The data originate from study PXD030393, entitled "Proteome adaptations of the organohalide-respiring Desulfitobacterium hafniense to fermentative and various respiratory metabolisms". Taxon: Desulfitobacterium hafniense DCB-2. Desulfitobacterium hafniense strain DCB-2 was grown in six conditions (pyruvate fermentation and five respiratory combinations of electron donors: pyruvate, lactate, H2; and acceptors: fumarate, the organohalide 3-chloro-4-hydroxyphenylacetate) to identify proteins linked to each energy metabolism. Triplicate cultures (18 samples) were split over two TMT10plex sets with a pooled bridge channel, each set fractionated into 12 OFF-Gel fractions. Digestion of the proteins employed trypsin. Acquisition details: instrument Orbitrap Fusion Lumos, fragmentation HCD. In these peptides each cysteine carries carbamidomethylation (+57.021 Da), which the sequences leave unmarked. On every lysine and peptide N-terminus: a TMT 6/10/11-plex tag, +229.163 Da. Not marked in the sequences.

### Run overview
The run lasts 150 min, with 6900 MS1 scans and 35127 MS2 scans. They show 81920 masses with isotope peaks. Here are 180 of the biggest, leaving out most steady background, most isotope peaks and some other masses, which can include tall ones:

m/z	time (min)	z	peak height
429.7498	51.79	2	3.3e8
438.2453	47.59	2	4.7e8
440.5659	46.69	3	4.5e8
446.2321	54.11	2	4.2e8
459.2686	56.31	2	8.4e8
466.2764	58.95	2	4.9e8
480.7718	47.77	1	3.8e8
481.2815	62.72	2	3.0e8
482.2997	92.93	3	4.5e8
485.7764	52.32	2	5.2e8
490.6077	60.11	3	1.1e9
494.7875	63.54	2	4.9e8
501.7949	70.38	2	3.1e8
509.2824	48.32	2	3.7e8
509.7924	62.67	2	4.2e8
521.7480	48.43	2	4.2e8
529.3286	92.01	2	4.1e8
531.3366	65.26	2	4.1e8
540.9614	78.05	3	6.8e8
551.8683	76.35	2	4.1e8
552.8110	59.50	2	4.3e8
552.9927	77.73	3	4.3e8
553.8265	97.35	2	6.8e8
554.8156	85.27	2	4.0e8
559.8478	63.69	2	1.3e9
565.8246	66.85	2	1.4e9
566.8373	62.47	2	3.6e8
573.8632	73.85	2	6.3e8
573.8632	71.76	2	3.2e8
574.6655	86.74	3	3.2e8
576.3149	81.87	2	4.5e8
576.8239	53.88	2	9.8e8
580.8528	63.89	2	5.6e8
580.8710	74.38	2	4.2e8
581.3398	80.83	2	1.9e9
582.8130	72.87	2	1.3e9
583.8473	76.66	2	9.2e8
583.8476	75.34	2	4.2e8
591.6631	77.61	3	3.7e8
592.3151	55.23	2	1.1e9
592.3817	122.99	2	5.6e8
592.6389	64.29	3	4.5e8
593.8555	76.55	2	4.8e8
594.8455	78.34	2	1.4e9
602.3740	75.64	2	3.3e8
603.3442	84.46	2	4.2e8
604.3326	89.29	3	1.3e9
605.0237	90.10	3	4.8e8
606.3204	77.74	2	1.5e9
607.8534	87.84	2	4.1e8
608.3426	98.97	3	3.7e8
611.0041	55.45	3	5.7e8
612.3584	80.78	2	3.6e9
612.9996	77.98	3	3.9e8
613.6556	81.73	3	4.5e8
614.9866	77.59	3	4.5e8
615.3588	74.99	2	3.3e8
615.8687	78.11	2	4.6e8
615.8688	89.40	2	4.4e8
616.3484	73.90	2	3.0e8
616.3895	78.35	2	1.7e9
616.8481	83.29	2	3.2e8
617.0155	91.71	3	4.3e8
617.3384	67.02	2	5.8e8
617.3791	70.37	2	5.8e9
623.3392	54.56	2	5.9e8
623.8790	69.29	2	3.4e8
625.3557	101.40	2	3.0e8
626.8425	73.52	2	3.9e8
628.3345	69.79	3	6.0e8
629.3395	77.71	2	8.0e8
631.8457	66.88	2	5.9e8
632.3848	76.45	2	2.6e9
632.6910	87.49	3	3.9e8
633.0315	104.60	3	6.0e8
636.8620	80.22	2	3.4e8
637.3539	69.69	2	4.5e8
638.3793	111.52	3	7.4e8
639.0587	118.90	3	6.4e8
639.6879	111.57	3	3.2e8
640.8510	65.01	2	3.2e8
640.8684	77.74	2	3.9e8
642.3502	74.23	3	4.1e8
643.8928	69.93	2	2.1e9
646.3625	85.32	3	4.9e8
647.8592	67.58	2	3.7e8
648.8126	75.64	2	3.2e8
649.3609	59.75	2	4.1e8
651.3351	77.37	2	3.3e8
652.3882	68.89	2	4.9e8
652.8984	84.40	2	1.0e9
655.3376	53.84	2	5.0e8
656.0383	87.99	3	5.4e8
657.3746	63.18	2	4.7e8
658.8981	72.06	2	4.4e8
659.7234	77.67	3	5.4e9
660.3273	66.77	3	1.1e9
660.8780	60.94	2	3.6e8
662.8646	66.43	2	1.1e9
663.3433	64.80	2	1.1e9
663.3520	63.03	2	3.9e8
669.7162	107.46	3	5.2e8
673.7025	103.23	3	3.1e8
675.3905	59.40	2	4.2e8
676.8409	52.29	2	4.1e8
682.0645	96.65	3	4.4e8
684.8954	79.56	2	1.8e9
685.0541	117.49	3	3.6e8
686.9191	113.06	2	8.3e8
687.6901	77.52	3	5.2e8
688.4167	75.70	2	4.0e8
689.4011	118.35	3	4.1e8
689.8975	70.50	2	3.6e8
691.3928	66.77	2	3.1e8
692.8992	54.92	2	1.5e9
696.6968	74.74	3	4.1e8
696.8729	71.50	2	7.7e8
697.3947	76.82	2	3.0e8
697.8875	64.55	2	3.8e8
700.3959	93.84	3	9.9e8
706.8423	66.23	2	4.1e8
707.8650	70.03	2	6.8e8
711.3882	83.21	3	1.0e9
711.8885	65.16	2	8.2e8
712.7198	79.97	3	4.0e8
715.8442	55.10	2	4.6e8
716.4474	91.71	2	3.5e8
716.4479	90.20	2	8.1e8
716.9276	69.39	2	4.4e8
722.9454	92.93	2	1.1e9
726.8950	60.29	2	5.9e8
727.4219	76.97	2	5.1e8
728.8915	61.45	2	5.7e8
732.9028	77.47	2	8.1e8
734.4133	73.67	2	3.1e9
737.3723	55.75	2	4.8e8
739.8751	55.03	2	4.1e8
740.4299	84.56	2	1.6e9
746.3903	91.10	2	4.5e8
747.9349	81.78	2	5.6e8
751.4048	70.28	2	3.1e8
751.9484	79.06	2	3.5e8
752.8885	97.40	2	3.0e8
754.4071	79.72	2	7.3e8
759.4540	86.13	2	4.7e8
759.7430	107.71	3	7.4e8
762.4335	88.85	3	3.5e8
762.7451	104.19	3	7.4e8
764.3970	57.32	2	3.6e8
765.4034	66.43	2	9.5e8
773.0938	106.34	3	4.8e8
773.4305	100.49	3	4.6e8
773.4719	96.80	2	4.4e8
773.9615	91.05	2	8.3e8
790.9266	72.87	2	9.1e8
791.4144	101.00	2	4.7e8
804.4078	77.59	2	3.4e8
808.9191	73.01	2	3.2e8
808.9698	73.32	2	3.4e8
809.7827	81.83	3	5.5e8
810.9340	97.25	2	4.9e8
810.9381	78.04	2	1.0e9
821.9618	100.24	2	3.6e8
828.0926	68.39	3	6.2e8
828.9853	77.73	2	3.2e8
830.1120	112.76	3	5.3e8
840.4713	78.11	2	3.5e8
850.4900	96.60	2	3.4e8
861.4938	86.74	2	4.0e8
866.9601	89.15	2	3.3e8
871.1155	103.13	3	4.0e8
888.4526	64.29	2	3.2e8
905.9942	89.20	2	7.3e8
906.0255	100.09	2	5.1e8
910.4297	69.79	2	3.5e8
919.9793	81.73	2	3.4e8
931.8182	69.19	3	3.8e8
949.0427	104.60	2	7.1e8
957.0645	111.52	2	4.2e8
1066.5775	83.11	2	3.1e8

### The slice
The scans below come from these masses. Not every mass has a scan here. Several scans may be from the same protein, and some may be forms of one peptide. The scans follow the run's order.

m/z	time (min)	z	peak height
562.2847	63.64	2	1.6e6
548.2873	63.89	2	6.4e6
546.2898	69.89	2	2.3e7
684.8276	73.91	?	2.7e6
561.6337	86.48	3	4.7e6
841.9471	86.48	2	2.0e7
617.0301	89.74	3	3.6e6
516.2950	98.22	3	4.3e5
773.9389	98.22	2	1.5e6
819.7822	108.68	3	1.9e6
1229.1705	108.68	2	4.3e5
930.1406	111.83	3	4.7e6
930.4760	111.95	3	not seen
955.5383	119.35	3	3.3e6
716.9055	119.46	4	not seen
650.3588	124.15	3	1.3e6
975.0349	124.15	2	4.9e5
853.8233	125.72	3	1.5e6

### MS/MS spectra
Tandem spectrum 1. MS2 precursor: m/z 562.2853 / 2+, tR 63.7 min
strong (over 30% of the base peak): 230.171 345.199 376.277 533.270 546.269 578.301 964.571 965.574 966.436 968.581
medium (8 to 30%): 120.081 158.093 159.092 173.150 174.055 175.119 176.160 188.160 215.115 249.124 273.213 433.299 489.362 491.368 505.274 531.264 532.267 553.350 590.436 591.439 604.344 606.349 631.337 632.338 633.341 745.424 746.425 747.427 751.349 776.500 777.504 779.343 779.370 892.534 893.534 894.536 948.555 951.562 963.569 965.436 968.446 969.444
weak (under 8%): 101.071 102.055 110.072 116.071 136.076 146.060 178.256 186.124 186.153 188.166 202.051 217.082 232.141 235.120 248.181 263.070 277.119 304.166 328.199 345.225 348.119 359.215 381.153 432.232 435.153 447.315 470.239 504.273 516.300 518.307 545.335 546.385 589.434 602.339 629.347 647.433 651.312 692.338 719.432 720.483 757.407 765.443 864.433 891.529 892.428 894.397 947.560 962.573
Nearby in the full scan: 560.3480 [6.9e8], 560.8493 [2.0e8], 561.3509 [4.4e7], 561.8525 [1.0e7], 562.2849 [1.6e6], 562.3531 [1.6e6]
Peak identities:
- y1 +R, 175.119
- y2 +G, 232.141
- y3 +L, 345.225
- y5 +EW[+31.9898], 692.338
- y6 +S, 779.370
- b1 +D, 345.199
- b2 +S, 432.232
- b4 +EW[+31.9898], 779.343
- b5 +L, 892.428
- y1-17, 158.093
- y2-17, 215.115
- y3-17, 328.199
- y4-17, 546.269
- a4, 751.349
- a5, 864.433
- immonium E, 102.055
- immonium W, 159.092
- whole tag, 230.171
Candidates:
1. DSEW[+31.9898]LGR - 0.90
Protein: GTPase Der (der, B8G2P9)

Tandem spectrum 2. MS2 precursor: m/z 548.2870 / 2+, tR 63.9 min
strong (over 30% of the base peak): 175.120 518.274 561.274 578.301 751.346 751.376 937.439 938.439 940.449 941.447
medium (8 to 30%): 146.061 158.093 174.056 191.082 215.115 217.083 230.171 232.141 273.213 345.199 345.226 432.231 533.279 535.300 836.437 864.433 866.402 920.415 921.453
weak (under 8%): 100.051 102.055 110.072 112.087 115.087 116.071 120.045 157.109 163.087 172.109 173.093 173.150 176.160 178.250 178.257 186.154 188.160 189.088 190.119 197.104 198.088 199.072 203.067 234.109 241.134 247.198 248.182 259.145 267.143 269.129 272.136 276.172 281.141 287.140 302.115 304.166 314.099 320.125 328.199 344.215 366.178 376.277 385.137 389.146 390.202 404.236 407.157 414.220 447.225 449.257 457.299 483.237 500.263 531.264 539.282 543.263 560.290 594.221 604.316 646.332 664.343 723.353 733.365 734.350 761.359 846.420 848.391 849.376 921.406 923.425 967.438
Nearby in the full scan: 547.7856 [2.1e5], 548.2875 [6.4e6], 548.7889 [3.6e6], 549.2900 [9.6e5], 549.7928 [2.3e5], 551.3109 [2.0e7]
Compared with scan 1, the neutral mass is about 28.00 Da lighter. Recurring here: that scan's b1, b2, y1, y2 and y3. Shifted by that mass: that scan's b4 to 751.346, b5 to 864.433, y5 to 664.343, y6 to 751.376.
Peak identities:
- y1 +R, 175.120
- y2 +G, 232.141
- y3 +L, 345.226
- y4 +W[+3.9949], 535.300
- y5 +E, 664.343
- y6 +S, 751.376
- b1 +D, 345.199
- b2 +S, 432.231
- b3 +E, 561.274
- b4 +W[+3.9949], 751.346
- b5 +L, 864.433
- b6 +G, 921.453
- y1-18, 157.109
- y1-17, 158.093
- y2-17, 215.115
- y3-17, 328.199
- y4-17, 518.274
- y5-18, 646.332
- y6-18, 733.365
- y6-17, 734.350
- b2-18, 414.220
- b3-18, 543.263
- b5-18, 846.420
- a2, 404.236
- a3, 533.279
- a4, 723.353
- a5, 836.437
- precursor-18^2, 539.282
- int SE-28, 189.088
- int SE-18, 199.072
- int SE, 217.083
- int W[+3.9949]L-28, 276.172
- int EW[+3.9949]-18, 302.115
- int W[+3.9949]L, 304.166
- int EW[+3.9949], 320.125
- int SEW[+3.9949]-18, 389.146
- int SEW[+3.9949], 407.157
- immonium E, 102.055
- immonium R-17, 112.087
- whole tag, 230.171
Candidates:
1. DSEW[+3.9949]LGR - 0.90
Protein: GTPase Der (der, B8G2P9)

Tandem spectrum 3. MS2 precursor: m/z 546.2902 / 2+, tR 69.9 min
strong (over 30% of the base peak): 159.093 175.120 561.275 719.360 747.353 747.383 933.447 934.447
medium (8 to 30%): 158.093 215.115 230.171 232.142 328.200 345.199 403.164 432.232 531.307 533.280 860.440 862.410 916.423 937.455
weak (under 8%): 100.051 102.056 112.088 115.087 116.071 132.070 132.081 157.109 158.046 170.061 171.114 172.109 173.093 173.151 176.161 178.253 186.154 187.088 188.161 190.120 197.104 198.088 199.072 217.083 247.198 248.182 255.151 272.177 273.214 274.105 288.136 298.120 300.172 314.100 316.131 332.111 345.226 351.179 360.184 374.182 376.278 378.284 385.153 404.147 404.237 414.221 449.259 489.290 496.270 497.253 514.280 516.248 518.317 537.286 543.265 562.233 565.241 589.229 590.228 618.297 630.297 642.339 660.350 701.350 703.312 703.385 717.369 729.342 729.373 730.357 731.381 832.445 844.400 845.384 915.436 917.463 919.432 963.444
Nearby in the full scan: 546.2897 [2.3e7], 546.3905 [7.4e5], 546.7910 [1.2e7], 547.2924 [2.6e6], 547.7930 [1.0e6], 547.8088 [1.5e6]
Compared with scan 2, this peptide measures about 3.99 Da lighter. Recurring here: that scan's b1, b2, b3, y1, y2 and y3. Shifted by that mass: that scan's b4 to 747.353, b5 to 860.440, b6 to 917.463, y4 to 531.307, y5 to 660.350.
Peak identities:
- y1 +R, 175.120
- y2 +G, 232.142
- y3 +L, 345.226
- y4 +W, 531.307
- y5 +E, 660.350
- y6 +S, 747.383
- b1 +D, 345.199
- b2 +S, 432.232
- b3 +E, 561.275
- b4 +W, 747.353
- b5 +L, 860.440
- b6 +G, 917.463
- y1-18, 157.109
- y1-17, 158.093
- y2-17, 215.115
- y3-17, 328.200
- y4-17, 514.280
- y5-18, 642.339
- y6-18, 729.373
- y6-17, 730.357
- b2-18, 414.221
- b3-18, 543.265
- b4-18, 729.342
- a2, 404.237
- a3, 533.280
- a4, 719.360
- a5, 832.445
- precursor-18^2, 537.286
- int LG, 171.114
- int SE-18, 199.072
- int SE, 217.083
- int WL-28, 272.177
- int EW-28, 288.136
- int EW-18, 298.120
- int WL, 300.172
- int EW, 316.131
- int SEW-18, 385.153
- int SEW, 403.164
- int SEWL, 516.248
- immonium E, 102.056
- immonium R-17, 112.088
- immonium W, 159.093
- whole tag, 230.171
Candidates:
1. DSEWLGR - 0.99
Protein: GTPase Der (der, B8G2P9)

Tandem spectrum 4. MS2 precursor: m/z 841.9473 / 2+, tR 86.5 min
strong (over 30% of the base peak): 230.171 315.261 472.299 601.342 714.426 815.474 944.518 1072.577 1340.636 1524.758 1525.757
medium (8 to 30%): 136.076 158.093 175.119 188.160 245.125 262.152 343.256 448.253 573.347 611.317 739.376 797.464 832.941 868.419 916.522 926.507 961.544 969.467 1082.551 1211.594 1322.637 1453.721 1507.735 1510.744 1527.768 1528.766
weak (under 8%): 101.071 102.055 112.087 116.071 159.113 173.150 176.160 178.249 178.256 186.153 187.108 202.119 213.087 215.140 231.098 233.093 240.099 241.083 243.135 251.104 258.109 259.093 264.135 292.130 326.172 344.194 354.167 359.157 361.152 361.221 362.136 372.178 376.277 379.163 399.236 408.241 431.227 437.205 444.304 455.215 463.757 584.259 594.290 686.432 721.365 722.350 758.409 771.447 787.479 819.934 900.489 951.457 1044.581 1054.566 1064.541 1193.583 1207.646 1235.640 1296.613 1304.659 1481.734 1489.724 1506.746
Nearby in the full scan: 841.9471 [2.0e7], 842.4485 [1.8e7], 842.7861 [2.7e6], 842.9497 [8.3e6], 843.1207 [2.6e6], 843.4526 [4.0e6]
Peak identities:
- y1 +R, 175.119
- y2 +S, 262.152
- y3 +V, 361.221
- y4 +S, 448.253
- y5 +Y, 611.317
- y6 +Q, 739.376
- y7 +E, 868.419
- y8 +T, 969.467
- y9 +L, 1082.551
- y10 +E, 1211.594
- y11 +E, 1340.636
- b1 +I, 343.256
- b2 +E, 472.299
- b3 +E, 601.342
- b4 +L, 714.426
- b5 +T, 815.474
- b6 +E, 944.518
- b7 +Q, 1072.577
- b8 +Y, 1235.640
- y1-17, 158.093
- y2-17, 245.125
- y3-17, 344.194
- y4-17, 431.227
- y5-17, 594.290
- y6-18, 721.365
- y6-17, 722.350
- y8-18, 951.457
- y9-18, 1064.541
- y10-18, 1193.583
- y11-18, 1322.637
- b5-18, 797.464
- b6-18, 926.507
- b7-18, 1054.566
- b9-18, 1304.659
- a1, 315.261
- a2, 444.304
- a3, 573.347
- a4, 686.432
- a5, 787.479
- a6, 916.522
- a7, 1044.581
- a8, 1207.646
- precursor-18^2, 832.941
- int SV-28, 159.113
- int SV, 187.108
- int TE-18, 213.087
- int LT, 215.140
- int TE, 231.098
- int YS-18, 233.093
- int EQ-18, 240.099
- int EE-18, 241.083
- int EL, 243.135
- int YS, 251.104
- int EQ, 258.109
- int EE, 259.093
- int QY-28, 264.135
- int QY, 292.130
- int EEL-18, 354.167
- int TEQ, 359.157
- int QYS-18, 361.152
- int EEL, 372.178
- int QYS, 379.163
- int YSVS, 437.205
- immonium Q, 101.071
- immonium E, 102.055
- immonium R-17, 112.087
- immonium Y, 136.076
- whole tag, 230.171
Candidates:
1. IEELTEQYSVSR - 0.99
Protein: GTPase Der (der, B8G2P9)

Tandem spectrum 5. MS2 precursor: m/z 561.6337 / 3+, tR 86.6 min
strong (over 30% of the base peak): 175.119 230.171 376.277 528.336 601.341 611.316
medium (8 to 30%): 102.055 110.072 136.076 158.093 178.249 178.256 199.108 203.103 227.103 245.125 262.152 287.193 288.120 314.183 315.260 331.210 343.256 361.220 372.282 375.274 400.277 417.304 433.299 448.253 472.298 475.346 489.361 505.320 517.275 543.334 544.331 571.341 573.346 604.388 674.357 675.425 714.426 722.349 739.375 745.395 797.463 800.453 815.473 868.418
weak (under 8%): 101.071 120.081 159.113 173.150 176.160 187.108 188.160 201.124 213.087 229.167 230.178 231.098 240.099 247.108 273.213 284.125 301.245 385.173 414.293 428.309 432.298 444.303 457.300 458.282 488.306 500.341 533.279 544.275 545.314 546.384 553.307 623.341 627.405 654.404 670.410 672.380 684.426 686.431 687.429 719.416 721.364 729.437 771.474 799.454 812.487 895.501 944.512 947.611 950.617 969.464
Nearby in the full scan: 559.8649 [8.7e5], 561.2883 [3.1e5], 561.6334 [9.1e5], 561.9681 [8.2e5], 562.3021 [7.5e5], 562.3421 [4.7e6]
The same neutral mass as scan 4, at another charge and at about the same time. Recurring here: scan 4's y1, y2, y3, y4, y5, y6, y7 and y8.
Peak identities:
- y1 +R, 175.119
- y2 +S, 262.152
- y3 +V, 361.220
- y4 +S, 448.253
- y5 +Y, 611.316
- y6 +Q, 739.375
- y7 +E, 868.418
- y8 +T, 969.464
- b1 +I, 343.256
- b2 +E, 472.298
- b3 +E, 601.341
- b4 +L, 714.426
- b5 +T, 815.473
- b6 +E, 944.512
- y1-17, 158.093
- y2-17, 245.125
- y6-18, 721.364
- y6-17, 722.349
- b5-18, 797.463
- a1, 315.260
- a2, 444.303
- a3, 573.346
- a4, 686.431
- immonium Q, 101.071
- immonium E, 102.055
- immonium Y, 136.076
- whole tag, 230.171
Candidates:
1. IEELTEQYSVSR - 0.99
Protein: GTPase Der (der, B8G2P9)

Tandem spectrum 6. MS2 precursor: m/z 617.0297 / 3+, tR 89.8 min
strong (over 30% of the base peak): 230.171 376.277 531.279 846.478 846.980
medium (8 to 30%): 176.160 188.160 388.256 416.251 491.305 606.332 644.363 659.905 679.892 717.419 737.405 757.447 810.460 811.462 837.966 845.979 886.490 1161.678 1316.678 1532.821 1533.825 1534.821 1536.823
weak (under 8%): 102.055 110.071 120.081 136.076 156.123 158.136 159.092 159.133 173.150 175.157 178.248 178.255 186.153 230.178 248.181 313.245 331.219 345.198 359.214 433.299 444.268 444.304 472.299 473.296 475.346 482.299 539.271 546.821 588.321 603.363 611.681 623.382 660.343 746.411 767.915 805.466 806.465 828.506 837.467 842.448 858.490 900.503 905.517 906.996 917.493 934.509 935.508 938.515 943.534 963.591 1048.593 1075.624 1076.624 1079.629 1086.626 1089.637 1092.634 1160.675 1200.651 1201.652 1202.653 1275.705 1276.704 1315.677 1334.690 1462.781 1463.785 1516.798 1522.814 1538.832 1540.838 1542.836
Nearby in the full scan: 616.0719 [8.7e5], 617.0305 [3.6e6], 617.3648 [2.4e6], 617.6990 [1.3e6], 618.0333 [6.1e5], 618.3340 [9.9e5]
Peak identities:
- y1 +K, 376.277
- y2 +D, 491.305
- y3 +D, 606.332
- y4 +K, 963.591
- y4^2, 482.299
- y5 +E, 1092.634
- y5^2, 546.821
- y6^2 +I, 603.363
- y7^2 +L, 659.905
- y8^2 +D, 717.419
- b1 +W, 416.251
- b2 +D, 531.279
- b3 +L, 644.363
- b4 +I, 757.447
- b5 +E, 886.490
- b7^2 +KD, 679.892
- b8^2 +D, 737.405
- y2-18, 473.296
- y3-18, 588.321
- a1, 388.256
- a5, 858.490
- immonium E, 102.055
- immonium W, 159.092
- whole tag, 230.171
Candidates:
1. WDLIEKDDK - 0.99
Protein: GTPase Der (der, B8G2P9)

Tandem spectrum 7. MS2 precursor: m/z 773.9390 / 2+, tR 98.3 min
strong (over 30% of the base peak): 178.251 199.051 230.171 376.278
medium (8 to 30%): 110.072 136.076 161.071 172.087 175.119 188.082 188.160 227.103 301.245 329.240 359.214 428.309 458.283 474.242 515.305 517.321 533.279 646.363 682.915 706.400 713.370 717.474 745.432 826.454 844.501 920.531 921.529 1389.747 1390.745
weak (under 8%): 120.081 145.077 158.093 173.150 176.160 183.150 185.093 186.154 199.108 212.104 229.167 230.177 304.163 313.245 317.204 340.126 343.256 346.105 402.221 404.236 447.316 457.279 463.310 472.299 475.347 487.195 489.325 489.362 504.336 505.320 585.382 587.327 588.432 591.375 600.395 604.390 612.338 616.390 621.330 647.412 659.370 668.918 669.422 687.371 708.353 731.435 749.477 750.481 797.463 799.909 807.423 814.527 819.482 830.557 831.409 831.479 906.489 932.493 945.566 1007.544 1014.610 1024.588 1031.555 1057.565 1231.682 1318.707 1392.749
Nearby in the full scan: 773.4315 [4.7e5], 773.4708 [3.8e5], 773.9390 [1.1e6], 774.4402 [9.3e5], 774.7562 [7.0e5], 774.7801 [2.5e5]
Peak identities:
- y1 +R, 175.119
- y2 +E, 304.163
- b1 +S, 317.204
- b2 +S, 404.236
- b3 +L, 517.321
- b4 +V, 616.390
- b6 +NT, 831.479
- y1-17, 158.093
- a3, 489.325
- whole tag, 230.171
Candidates:
1. SSLVNTLLGEER - 0.90
Protein: GTPase Der (der, B8G2P9)

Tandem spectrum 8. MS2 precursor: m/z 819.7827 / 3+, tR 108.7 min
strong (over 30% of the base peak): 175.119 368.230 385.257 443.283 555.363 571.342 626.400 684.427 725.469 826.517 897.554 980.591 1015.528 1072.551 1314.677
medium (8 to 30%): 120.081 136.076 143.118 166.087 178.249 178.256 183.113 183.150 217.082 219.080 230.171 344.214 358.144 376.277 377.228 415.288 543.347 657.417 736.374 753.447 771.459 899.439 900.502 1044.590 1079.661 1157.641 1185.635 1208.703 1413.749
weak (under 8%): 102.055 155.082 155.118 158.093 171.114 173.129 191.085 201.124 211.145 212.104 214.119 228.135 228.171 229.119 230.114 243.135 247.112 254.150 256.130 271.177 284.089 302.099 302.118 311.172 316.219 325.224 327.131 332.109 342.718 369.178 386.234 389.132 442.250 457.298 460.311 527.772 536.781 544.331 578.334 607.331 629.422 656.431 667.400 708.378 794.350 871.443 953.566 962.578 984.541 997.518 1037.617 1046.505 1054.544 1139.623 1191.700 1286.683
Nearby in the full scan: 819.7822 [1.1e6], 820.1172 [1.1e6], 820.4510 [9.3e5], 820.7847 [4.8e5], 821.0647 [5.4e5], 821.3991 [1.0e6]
Peak identities:
- y1 +R, 175.119
- y3 +PL, 385.257
- y5 +GL, 555.363
- y6 +A, 626.400
- y7 +V, 725.469
- y8 +T, 826.517
- y9 +A, 897.554
- y10 +M[+15.9949], 1044.590
- b1 +N, 344.214
- b2 +V, 443.283
- b3 +Q, 571.342
- b4 +L, 684.427
- b5 +S, 771.459
- b6 +E, 900.502
- b7 +D, 1015.528
- b8 +G, 1072.551
- b9 +L, 1185.635
- b10 +E, 1314.677
- b11 +V, 1413.749
- y1-17, 158.093
- y2-17, 271.177
- y3-17, 368.230
- y10-64, 980.591
- y11-64, 1079.661
- y12-64, 1208.703
- b4-17, 667.400
- b5-18, 753.447
- b7-18, 997.518
- b8-18, 1054.544
- a1, 316.219
- a2, 415.288
- a3, 543.347
- a4, 656.431
- a9, 1157.641
- a10, 1286.683
- int GL-28, 143.118
- int GL, 171.114
- int LS-28, 173.129
- int LS-18, 183.113
- int LP-28, 183.150
- int M[+15.9949]A-28, 191.085
- int LS, 201.124
- int LP, 211.145
- int SE, 217.082
- int M[+15.9949]A, 219.080
- int VQ, 228.135
- int EV, 229.119
- int LE, 243.135
- int VM[+15.9949], 247.112
- int EDG-18, 284.089
- int EDG, 302.099
- int SED, 332.109
- int SEDG, 389.132
- immonium E, 102.055
- whole tag, 230.171
Candidates:
1. NVQLSEDGLEVM[+15.9949]ATVAGLPLR - 0.99
Protein: Flagellar Assembly Protein A N-terminal region domain-containing protein (Dhaf_4099, B8FTL6)

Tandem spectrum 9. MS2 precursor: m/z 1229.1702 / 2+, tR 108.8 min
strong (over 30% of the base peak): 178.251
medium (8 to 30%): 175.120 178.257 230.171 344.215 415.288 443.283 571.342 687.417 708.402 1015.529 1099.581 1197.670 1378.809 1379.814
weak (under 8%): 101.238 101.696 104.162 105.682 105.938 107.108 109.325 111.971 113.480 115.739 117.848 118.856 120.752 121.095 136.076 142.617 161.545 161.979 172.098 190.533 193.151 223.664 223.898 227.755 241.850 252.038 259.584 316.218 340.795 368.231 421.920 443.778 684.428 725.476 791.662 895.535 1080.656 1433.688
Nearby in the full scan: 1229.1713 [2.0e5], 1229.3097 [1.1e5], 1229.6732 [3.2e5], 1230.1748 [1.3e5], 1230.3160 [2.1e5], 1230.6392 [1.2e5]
Same neutral mass as scan 8, at another charge and at about the same time. The peaks in common include scan 8's b1, b2, b3, b4, b7, y1 and y7.
Peak identities:
- y1 +R, 175.120
- y7, 725.476
- b1 +N, 344.215
- b2 +V, 443.283
- b3 +Q, 571.342
- b4 +L, 684.428
- b7 +SED, 1015.529
- y3-17, 368.231
- y14-64, 1378.809
- a1, 316.218
- a2, 415.288
- whole tag, 230.171
- y14-64 M+1, 1379.814
Candidates:
1. NVQLSEDGLEVM[+15.9949]ATVAGLPLR - 0.90
Protein: Flagellar Assembly Protein A N-terminal region domain-containing protein (Dhaf_4099, B8FTL6)

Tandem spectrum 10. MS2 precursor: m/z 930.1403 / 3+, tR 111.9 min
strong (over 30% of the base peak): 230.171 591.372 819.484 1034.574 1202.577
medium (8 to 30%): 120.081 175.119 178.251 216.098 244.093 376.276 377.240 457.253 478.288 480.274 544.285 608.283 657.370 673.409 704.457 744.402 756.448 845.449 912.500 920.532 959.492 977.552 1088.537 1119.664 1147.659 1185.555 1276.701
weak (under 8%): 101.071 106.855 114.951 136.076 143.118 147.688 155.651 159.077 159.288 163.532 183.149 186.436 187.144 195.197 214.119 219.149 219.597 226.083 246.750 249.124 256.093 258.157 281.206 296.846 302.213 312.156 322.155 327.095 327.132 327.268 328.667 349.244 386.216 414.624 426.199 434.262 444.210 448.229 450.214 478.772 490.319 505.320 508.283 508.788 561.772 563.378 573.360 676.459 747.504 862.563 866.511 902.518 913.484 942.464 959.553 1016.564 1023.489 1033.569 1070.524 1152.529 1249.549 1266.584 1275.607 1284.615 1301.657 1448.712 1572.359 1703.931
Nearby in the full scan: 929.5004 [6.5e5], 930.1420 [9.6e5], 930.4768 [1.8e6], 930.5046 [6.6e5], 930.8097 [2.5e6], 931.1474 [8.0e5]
Peak identities:
- y1 +R, 175.119
- y2 +M[+15.9949], 322.155
- y3 +Q, 450.214
- y5 +SA, 608.283
- y9, 1023.489
- y10 +E, 1152.529
- y11 +N, 1266.584
- b1 +F, 377.240
- b2 +T, 478.288
- b3 +I, 591.372
- b4 +I, 704.457
- b5 +D, 819.484
- b6 +T, 920.532
- b7 +G, 977.552
- b8 +G, 1034.574
- b9 +I, 1147.659
- b10 +E, 1276.701
- y2-64, 258.157
- y3-64, 386.216
- y4-64, 457.253
- y5-64, 544.285
- y6-64, 657.370
- y7-64, 744.402
- y8-64, 845.449
- y9-64, 959.492
- y10-64, 1088.537
- y11-64, 1202.577
- y11-17, 1249.549
- y13-64, 1448.712
- b3-18, 573.360
- b6-18, 902.518
- b8-18, 1016.564
- a1, 349.244
- a3, 563.378
- a4, 676.459
- a9, 1119.664
- int TG, 159.077
- int VN, 214.119
- int NT, 216.098
- int NE-18, 226.083
- int NE, 244.093
- immonium Q, 101.071
- immonium F, 120.081
- whole tag, 230.171
Candidates:
1. FTIIDTGGIEFVNENTSISAQM[+15.9949]R - 0.99
Protein: GTPase Der (der, B8G2P9)

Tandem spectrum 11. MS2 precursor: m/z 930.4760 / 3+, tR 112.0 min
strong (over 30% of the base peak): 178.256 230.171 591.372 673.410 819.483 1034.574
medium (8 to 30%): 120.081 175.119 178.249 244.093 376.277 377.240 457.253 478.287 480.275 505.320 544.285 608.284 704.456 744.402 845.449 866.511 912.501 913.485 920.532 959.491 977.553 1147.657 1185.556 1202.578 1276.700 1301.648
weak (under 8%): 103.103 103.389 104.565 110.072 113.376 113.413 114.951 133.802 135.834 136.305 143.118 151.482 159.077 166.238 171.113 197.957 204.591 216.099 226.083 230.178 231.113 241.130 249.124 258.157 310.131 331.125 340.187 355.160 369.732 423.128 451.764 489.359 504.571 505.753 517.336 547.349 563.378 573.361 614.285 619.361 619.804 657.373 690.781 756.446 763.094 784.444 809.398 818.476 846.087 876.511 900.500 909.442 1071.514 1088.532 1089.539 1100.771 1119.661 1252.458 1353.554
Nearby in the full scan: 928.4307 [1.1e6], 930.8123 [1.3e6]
Peak identities:
- y1 +R, 175.119
- y5, 608.284
- y8 +TSI, 909.442
- b1 +F, 377.240
- b2 +T, 478.287
- b3 +I, 591.372
- b4 +I, 704.456
- b5 +D, 819.483
- b6 +T, 920.532
- b7 +G, 977.553
- b8 +G, 1034.574
- b9 +I, 1147.657
- b10 +E, 1276.700
- y2-64, 258.157
- y4-64, 457.253
- y5-64, 544.285
- y6-64, 657.373
- y7-64, 744.402
- y8-64, 845.449
- y9-64, 959.491
- y10-64, 1088.532
- y11-64, 1202.578
- y12-64, 1301.648
- b3-18, 573.361
- a3, 563.378
- a9, 1119.661
- int TGG, 216.099
- int DTGG, 331.125
- immonium F, 120.081
- whole tag, 230.171
- y10-64 M+1, 1089.539
Candidates:
1. FTIIDTGGIEFVNENTSISAQM[+15.9949]R with an M+1 precursor - 0.98
Protein: GTPase Der (der, B8G2P9)

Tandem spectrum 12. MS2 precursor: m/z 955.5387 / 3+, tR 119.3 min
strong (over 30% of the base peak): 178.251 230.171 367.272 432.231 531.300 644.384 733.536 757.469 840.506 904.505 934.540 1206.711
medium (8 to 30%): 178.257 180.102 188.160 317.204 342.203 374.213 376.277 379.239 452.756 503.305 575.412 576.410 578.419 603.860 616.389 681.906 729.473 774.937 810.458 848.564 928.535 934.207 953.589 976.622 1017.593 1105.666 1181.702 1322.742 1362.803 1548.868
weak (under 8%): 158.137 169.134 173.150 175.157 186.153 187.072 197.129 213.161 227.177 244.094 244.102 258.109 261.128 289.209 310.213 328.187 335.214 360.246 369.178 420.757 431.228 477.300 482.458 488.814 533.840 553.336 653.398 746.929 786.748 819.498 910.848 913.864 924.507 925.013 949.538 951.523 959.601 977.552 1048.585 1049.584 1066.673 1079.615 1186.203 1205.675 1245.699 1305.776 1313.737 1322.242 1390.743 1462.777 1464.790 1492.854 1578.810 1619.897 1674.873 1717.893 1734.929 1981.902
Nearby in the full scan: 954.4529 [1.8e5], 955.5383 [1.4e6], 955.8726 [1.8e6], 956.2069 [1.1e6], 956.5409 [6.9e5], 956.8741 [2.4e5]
Peak identities:
- y1 +K, 376.277
- y2 +K, 733.536
- y2^2, 367.272
- y3 +D, 848.564
- y4 +Q, 976.622
- y4^2, 488.814
- y5 +E, 1105.666
- y5^2, 553.336
- y6 +T, 1206.711
- y6^2, 603.860
- y7 +V, 1305.776
- y7^2, 653.398
- y8 +G, 1362.803
- y8^2, 681.906
- y10 +GE, 1548.868
- y10^2, 774.937
- y11 +A, 1619.897
- y11^2, 810.458
- y12 +D, 1734.929
- y13^2 +L, 924.507
- b1 +S, 317.204
- b2 +D, 432.231
- b3 +V, 531.300
- b4 +I, 644.384
- b5 +L, 757.469
- b6 +M[+15.9949], 904.505
- b7 +L, 1017.593
- b9 +LD, 1245.699
- y4-17, 959.601
- y12-17, 1717.893
- b6-64, 840.506
- b7-64, 953.589
- b8-64, 1066.673
- b9-64, 1181.702
- a1, 289.209
- a3, 503.305
- a4, 616.389
- a5, 729.473
- precursor-64^3, 934.207
- precursor-18^3, 949.538
- int DA, 187.072
- int VI, 213.161
- int IL, 227.177
- int QD, 244.094
- int EQ, 258.109
- int LM[+15.9949], 261.128
- int DVI, 328.187
- int LLD, 342.203
- int ILM[+15.9949], 374.213
- whole tag, 230.171
- y13^2 M+1, 925.013
Candidates:
1. SDVILM[+15.9949]LLDAGEGVTEQDKK - 0.99
Protein: GTPase Der (der, B8G2P9)

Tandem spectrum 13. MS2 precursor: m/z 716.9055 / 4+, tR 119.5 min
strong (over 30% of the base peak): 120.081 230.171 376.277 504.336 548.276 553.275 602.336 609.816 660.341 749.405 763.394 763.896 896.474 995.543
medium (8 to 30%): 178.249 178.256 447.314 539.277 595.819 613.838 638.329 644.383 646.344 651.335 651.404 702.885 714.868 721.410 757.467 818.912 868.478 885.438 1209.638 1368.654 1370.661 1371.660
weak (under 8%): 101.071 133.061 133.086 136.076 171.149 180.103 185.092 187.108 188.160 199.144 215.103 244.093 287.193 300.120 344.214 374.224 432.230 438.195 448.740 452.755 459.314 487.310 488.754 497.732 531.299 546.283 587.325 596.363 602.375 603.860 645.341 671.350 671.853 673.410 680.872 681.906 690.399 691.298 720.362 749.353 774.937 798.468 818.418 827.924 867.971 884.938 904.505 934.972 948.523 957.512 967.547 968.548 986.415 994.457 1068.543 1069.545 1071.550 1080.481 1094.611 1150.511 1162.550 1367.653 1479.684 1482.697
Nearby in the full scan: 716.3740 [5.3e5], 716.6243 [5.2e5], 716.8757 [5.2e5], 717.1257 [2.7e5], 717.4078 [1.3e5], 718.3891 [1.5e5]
Same neutral mass as scan 12, at another charge and at about the same time. The peaks in common include that scan's b3, b4, b5, b6, y1, y6^2, y8^2 and y10^2.
Peak identities:
- y1 +K, 376.277
- y6^2, 603.860
- y8^2 +GV, 681.906
- y10^2 +GE, 774.937
- y12^2 +DA, 867.971
- b2 +SD, 432.230
- b3 +V, 531.299
- b4 +I, 644.383
- b5 +L, 757.467
- b6 +M[+15.9949], 904.505
- immonium Q, 101.071
- whole tag, 230.171
Candidates:
1. SDVILM[+15.9949]LLDAGEGVTEQDKK - 0.90
Protein: GTPase Der (der, B8G2P9)

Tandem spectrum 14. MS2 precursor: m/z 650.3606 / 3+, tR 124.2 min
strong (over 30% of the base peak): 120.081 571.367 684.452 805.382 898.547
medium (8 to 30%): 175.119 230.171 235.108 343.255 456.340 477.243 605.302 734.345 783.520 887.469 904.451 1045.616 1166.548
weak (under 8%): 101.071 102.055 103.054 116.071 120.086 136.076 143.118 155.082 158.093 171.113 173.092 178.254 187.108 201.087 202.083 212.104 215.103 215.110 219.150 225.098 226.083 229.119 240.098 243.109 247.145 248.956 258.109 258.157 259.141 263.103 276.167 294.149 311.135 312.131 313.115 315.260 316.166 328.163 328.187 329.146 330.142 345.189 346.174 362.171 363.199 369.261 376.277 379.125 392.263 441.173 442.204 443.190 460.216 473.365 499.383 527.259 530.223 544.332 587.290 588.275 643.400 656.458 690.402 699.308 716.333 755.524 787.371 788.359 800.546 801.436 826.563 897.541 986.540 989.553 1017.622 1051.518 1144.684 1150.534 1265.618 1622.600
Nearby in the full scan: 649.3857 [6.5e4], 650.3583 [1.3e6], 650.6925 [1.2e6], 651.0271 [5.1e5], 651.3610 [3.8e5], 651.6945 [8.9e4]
Peak identities:
- y1 +R, 175.119
- y2 +T, 276.167
- y3 +S, 363.199
- y4 +N, 477.243
- y5 +Q, 605.302
- y6 +E, 734.345
- y7 +A, 805.382
- y8 +V, 904.451
- y9 +F, 1051.518
- y10 +D, 1166.548
- y11 +V, 1265.618
- b1 +L, 343.255
- b2 +L, 456.340
- b3 +D, 571.367
- b4 +L, 684.452
- b5 +V, 783.520
- b6 +D, 898.547
- b7 +F, 1045.616
- b8 +V, 1144.684
- y1-17, 158.093
- y2-18, 258.157
- y2-17, 259.141
- y3-18, 345.189
- y3-17, 346.174
- y4-17, 460.216
- y5-18, 587.290
- y5-17, 588.275
- y5-18^2, 294.149
- y6-18, 716.333
- y7-18, 787.371
- y7-17, 788.359
- a1, 315.260
- a4, 656.458
- a5, 755.524
- a7, 1017.622
- int VA-28, 143.118
- int VA, 171.113
- int AE-28, 173.092
- int VD-28, 187.108
- int AE, 201.087
- int NS, 202.083
- int VD, 215.103
- int FV-28, 219.150
- int LD, 229.119
- int DF-28, 235.108
- int EQ-18, 240.098
- int QN, 243.109
- int FV, 247.145
- int EQ, 258.109
- int DF, 263.103
- int AEQ-18, 311.135
- int QNS-18, 312.131
- int DLV, 328.187
- int AEQ, 329.146
- int QNS, 330.142
- int VDF, 362.171
- int AEQN, 443.190
- immonium Q, 101.071
- immonium E, 102.055
- immonium F, 120.081
- whole tag, 230.171
Candidates:
1. LLDLVDFVAEQNSTR - 0.99
Protein: GTPase Der (der, B8G2P9)

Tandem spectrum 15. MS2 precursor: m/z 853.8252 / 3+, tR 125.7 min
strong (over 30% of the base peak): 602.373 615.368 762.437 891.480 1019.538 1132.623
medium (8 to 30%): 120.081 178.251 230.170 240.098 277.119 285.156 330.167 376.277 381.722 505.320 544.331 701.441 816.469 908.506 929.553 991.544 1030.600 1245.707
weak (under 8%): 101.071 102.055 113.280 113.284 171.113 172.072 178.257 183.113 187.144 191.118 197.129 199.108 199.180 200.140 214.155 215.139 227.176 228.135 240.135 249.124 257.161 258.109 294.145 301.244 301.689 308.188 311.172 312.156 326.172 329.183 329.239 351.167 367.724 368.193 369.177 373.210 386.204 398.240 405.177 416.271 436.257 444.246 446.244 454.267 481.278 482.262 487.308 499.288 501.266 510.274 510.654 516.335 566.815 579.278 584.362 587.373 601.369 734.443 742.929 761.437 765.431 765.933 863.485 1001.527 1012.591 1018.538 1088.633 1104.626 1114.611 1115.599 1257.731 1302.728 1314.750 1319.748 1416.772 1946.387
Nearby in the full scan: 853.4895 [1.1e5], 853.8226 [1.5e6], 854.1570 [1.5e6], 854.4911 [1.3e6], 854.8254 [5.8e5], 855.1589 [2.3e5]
Peak identities:
- y1 +K, 376.277
- y2 +E, 505.320
- y3 +P, 602.373
- y3^2, 301.689
- y4 +V, 701.441
- y5 +D, 816.469
- y6 +L, 929.553
- y7 +T, 1030.600
- y9 +NI, 1257.731
- y10 +G, 1314.750
- b1 +V, 329.239
- b2 +S, 416.271
- b3 +Q, 544.331
- b4 +A, 615.368
- b5 +F, 762.437
- b6 +E, 891.480
- b7 +Q, 1019.538
- b8 +I, 1132.623
- b9 +I, 1245.707
- b10 +G, 1302.728
- b11 +N, 1416.772
- y2-18, 487.308
- y3-18, 584.362
- y7-18, 1012.591
- b7-18, 1001.527
- b8-18, 1114.611
- b8-17, 1115.599
- a1, 301.244
- a3, 516.335
- a4, 587.373
- a5, 734.443
- a6, 863.485
- a7, 991.544
- a8, 1104.626
- int IG, 171.113
- int GN, 172.072
- int IT-28, 187.144
- int VP, 197.129
- int II-28, 199.180
- int NI-28, 200.140
- int IT, 215.139
- int II, 227.176
- int NI, 228.135
- int EQ-18, 240.098
- int FE-28, 249.124
- int EQ, 258.109
- int FE, 277.119
- int IGN, 285.156
- int NIT-18, 311.172
- int DVP, 312.156
- int VPE, 326.172
- int NIT, 329.183
- int TLD, 330.167
- int GNIT, 386.204
- int IIGN, 398.240
- int FEQ, 405.177
- immonium Q, 101.071
- immonium E, 102.055
- immonium F, 120.081
- whole tag, 230.170
Candidates:
1. VSQAFEQIIGNITLDVPEK - 0.99
Protein: Flagellar Assembly Protein A N-terminal region domain-containing protein (Dhaf_4099, B8FTL6)

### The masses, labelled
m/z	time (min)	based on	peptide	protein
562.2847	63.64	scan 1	DSEW[+31.9898]LGR	der
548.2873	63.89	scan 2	DSEW[+3.9949]LGR	der
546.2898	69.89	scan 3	DSEWLGR	der
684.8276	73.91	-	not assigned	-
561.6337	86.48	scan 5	IEELTEQYSVSR	der
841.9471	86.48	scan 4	IEELTEQYSVSR	der
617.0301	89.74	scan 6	WDLIEKDDK	der
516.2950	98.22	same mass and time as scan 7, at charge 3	SSLVNTLLGEER	der
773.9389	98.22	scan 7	SSLVNTLLGEER	der
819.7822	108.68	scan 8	NVQLSEDGLEVM[+15.9949]ATVAGLPLR	Flagellar Assembly Protein A N-terminal region domain-containing protein (B8FTL6)
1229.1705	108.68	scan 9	NVQLSEDGLEVM[+15.9949]ATVAGLPLR	Flagellar Assembly Protein A N-terminal region domain-containing protein (B8FTL6)
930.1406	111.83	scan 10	FTIIDTGGIEFVNENTSISAQM[+15.9949]R	der
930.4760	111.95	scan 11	FTIIDTGGIEFVNENTSISAQM[+15.9949]R with an M+1 precursor	der
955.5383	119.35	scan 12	SDVILM[+15.9949]LLDAGEGVTEQDKK	der
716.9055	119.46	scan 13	SDVILM[+15.9949]LLDAGEGVTEQDKK	der
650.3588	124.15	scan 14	LLDLVDFVAEQNSTR	der
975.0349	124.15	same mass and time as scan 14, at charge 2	LLDLVDFVAEQNSTR	der
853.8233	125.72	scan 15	VSQAFEQIIGNITLDVPEK	Flagellar Assembly Protein A N-terminal region domain-containing protein (B8FTL6)

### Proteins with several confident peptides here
- Scans 1, 2, 3, 4, 5, 6, 7, 10, 11, 12, 13 and 14: 7 peptides of GTPase Der (der, B8G2P9). These scans cover residues 45-51, 53-75, 190-201, 240-251, 259-278, 297-305 and 340-354 of its 441 residues.
- Scans 8, 9 and 15: 2 peptides of Flagellar Assembly Protein A N-terminal region domain-containing protein (Dhaf_4099, B8FTL6). These scans cover residues 254-274 and 461-479 of its 598 residues.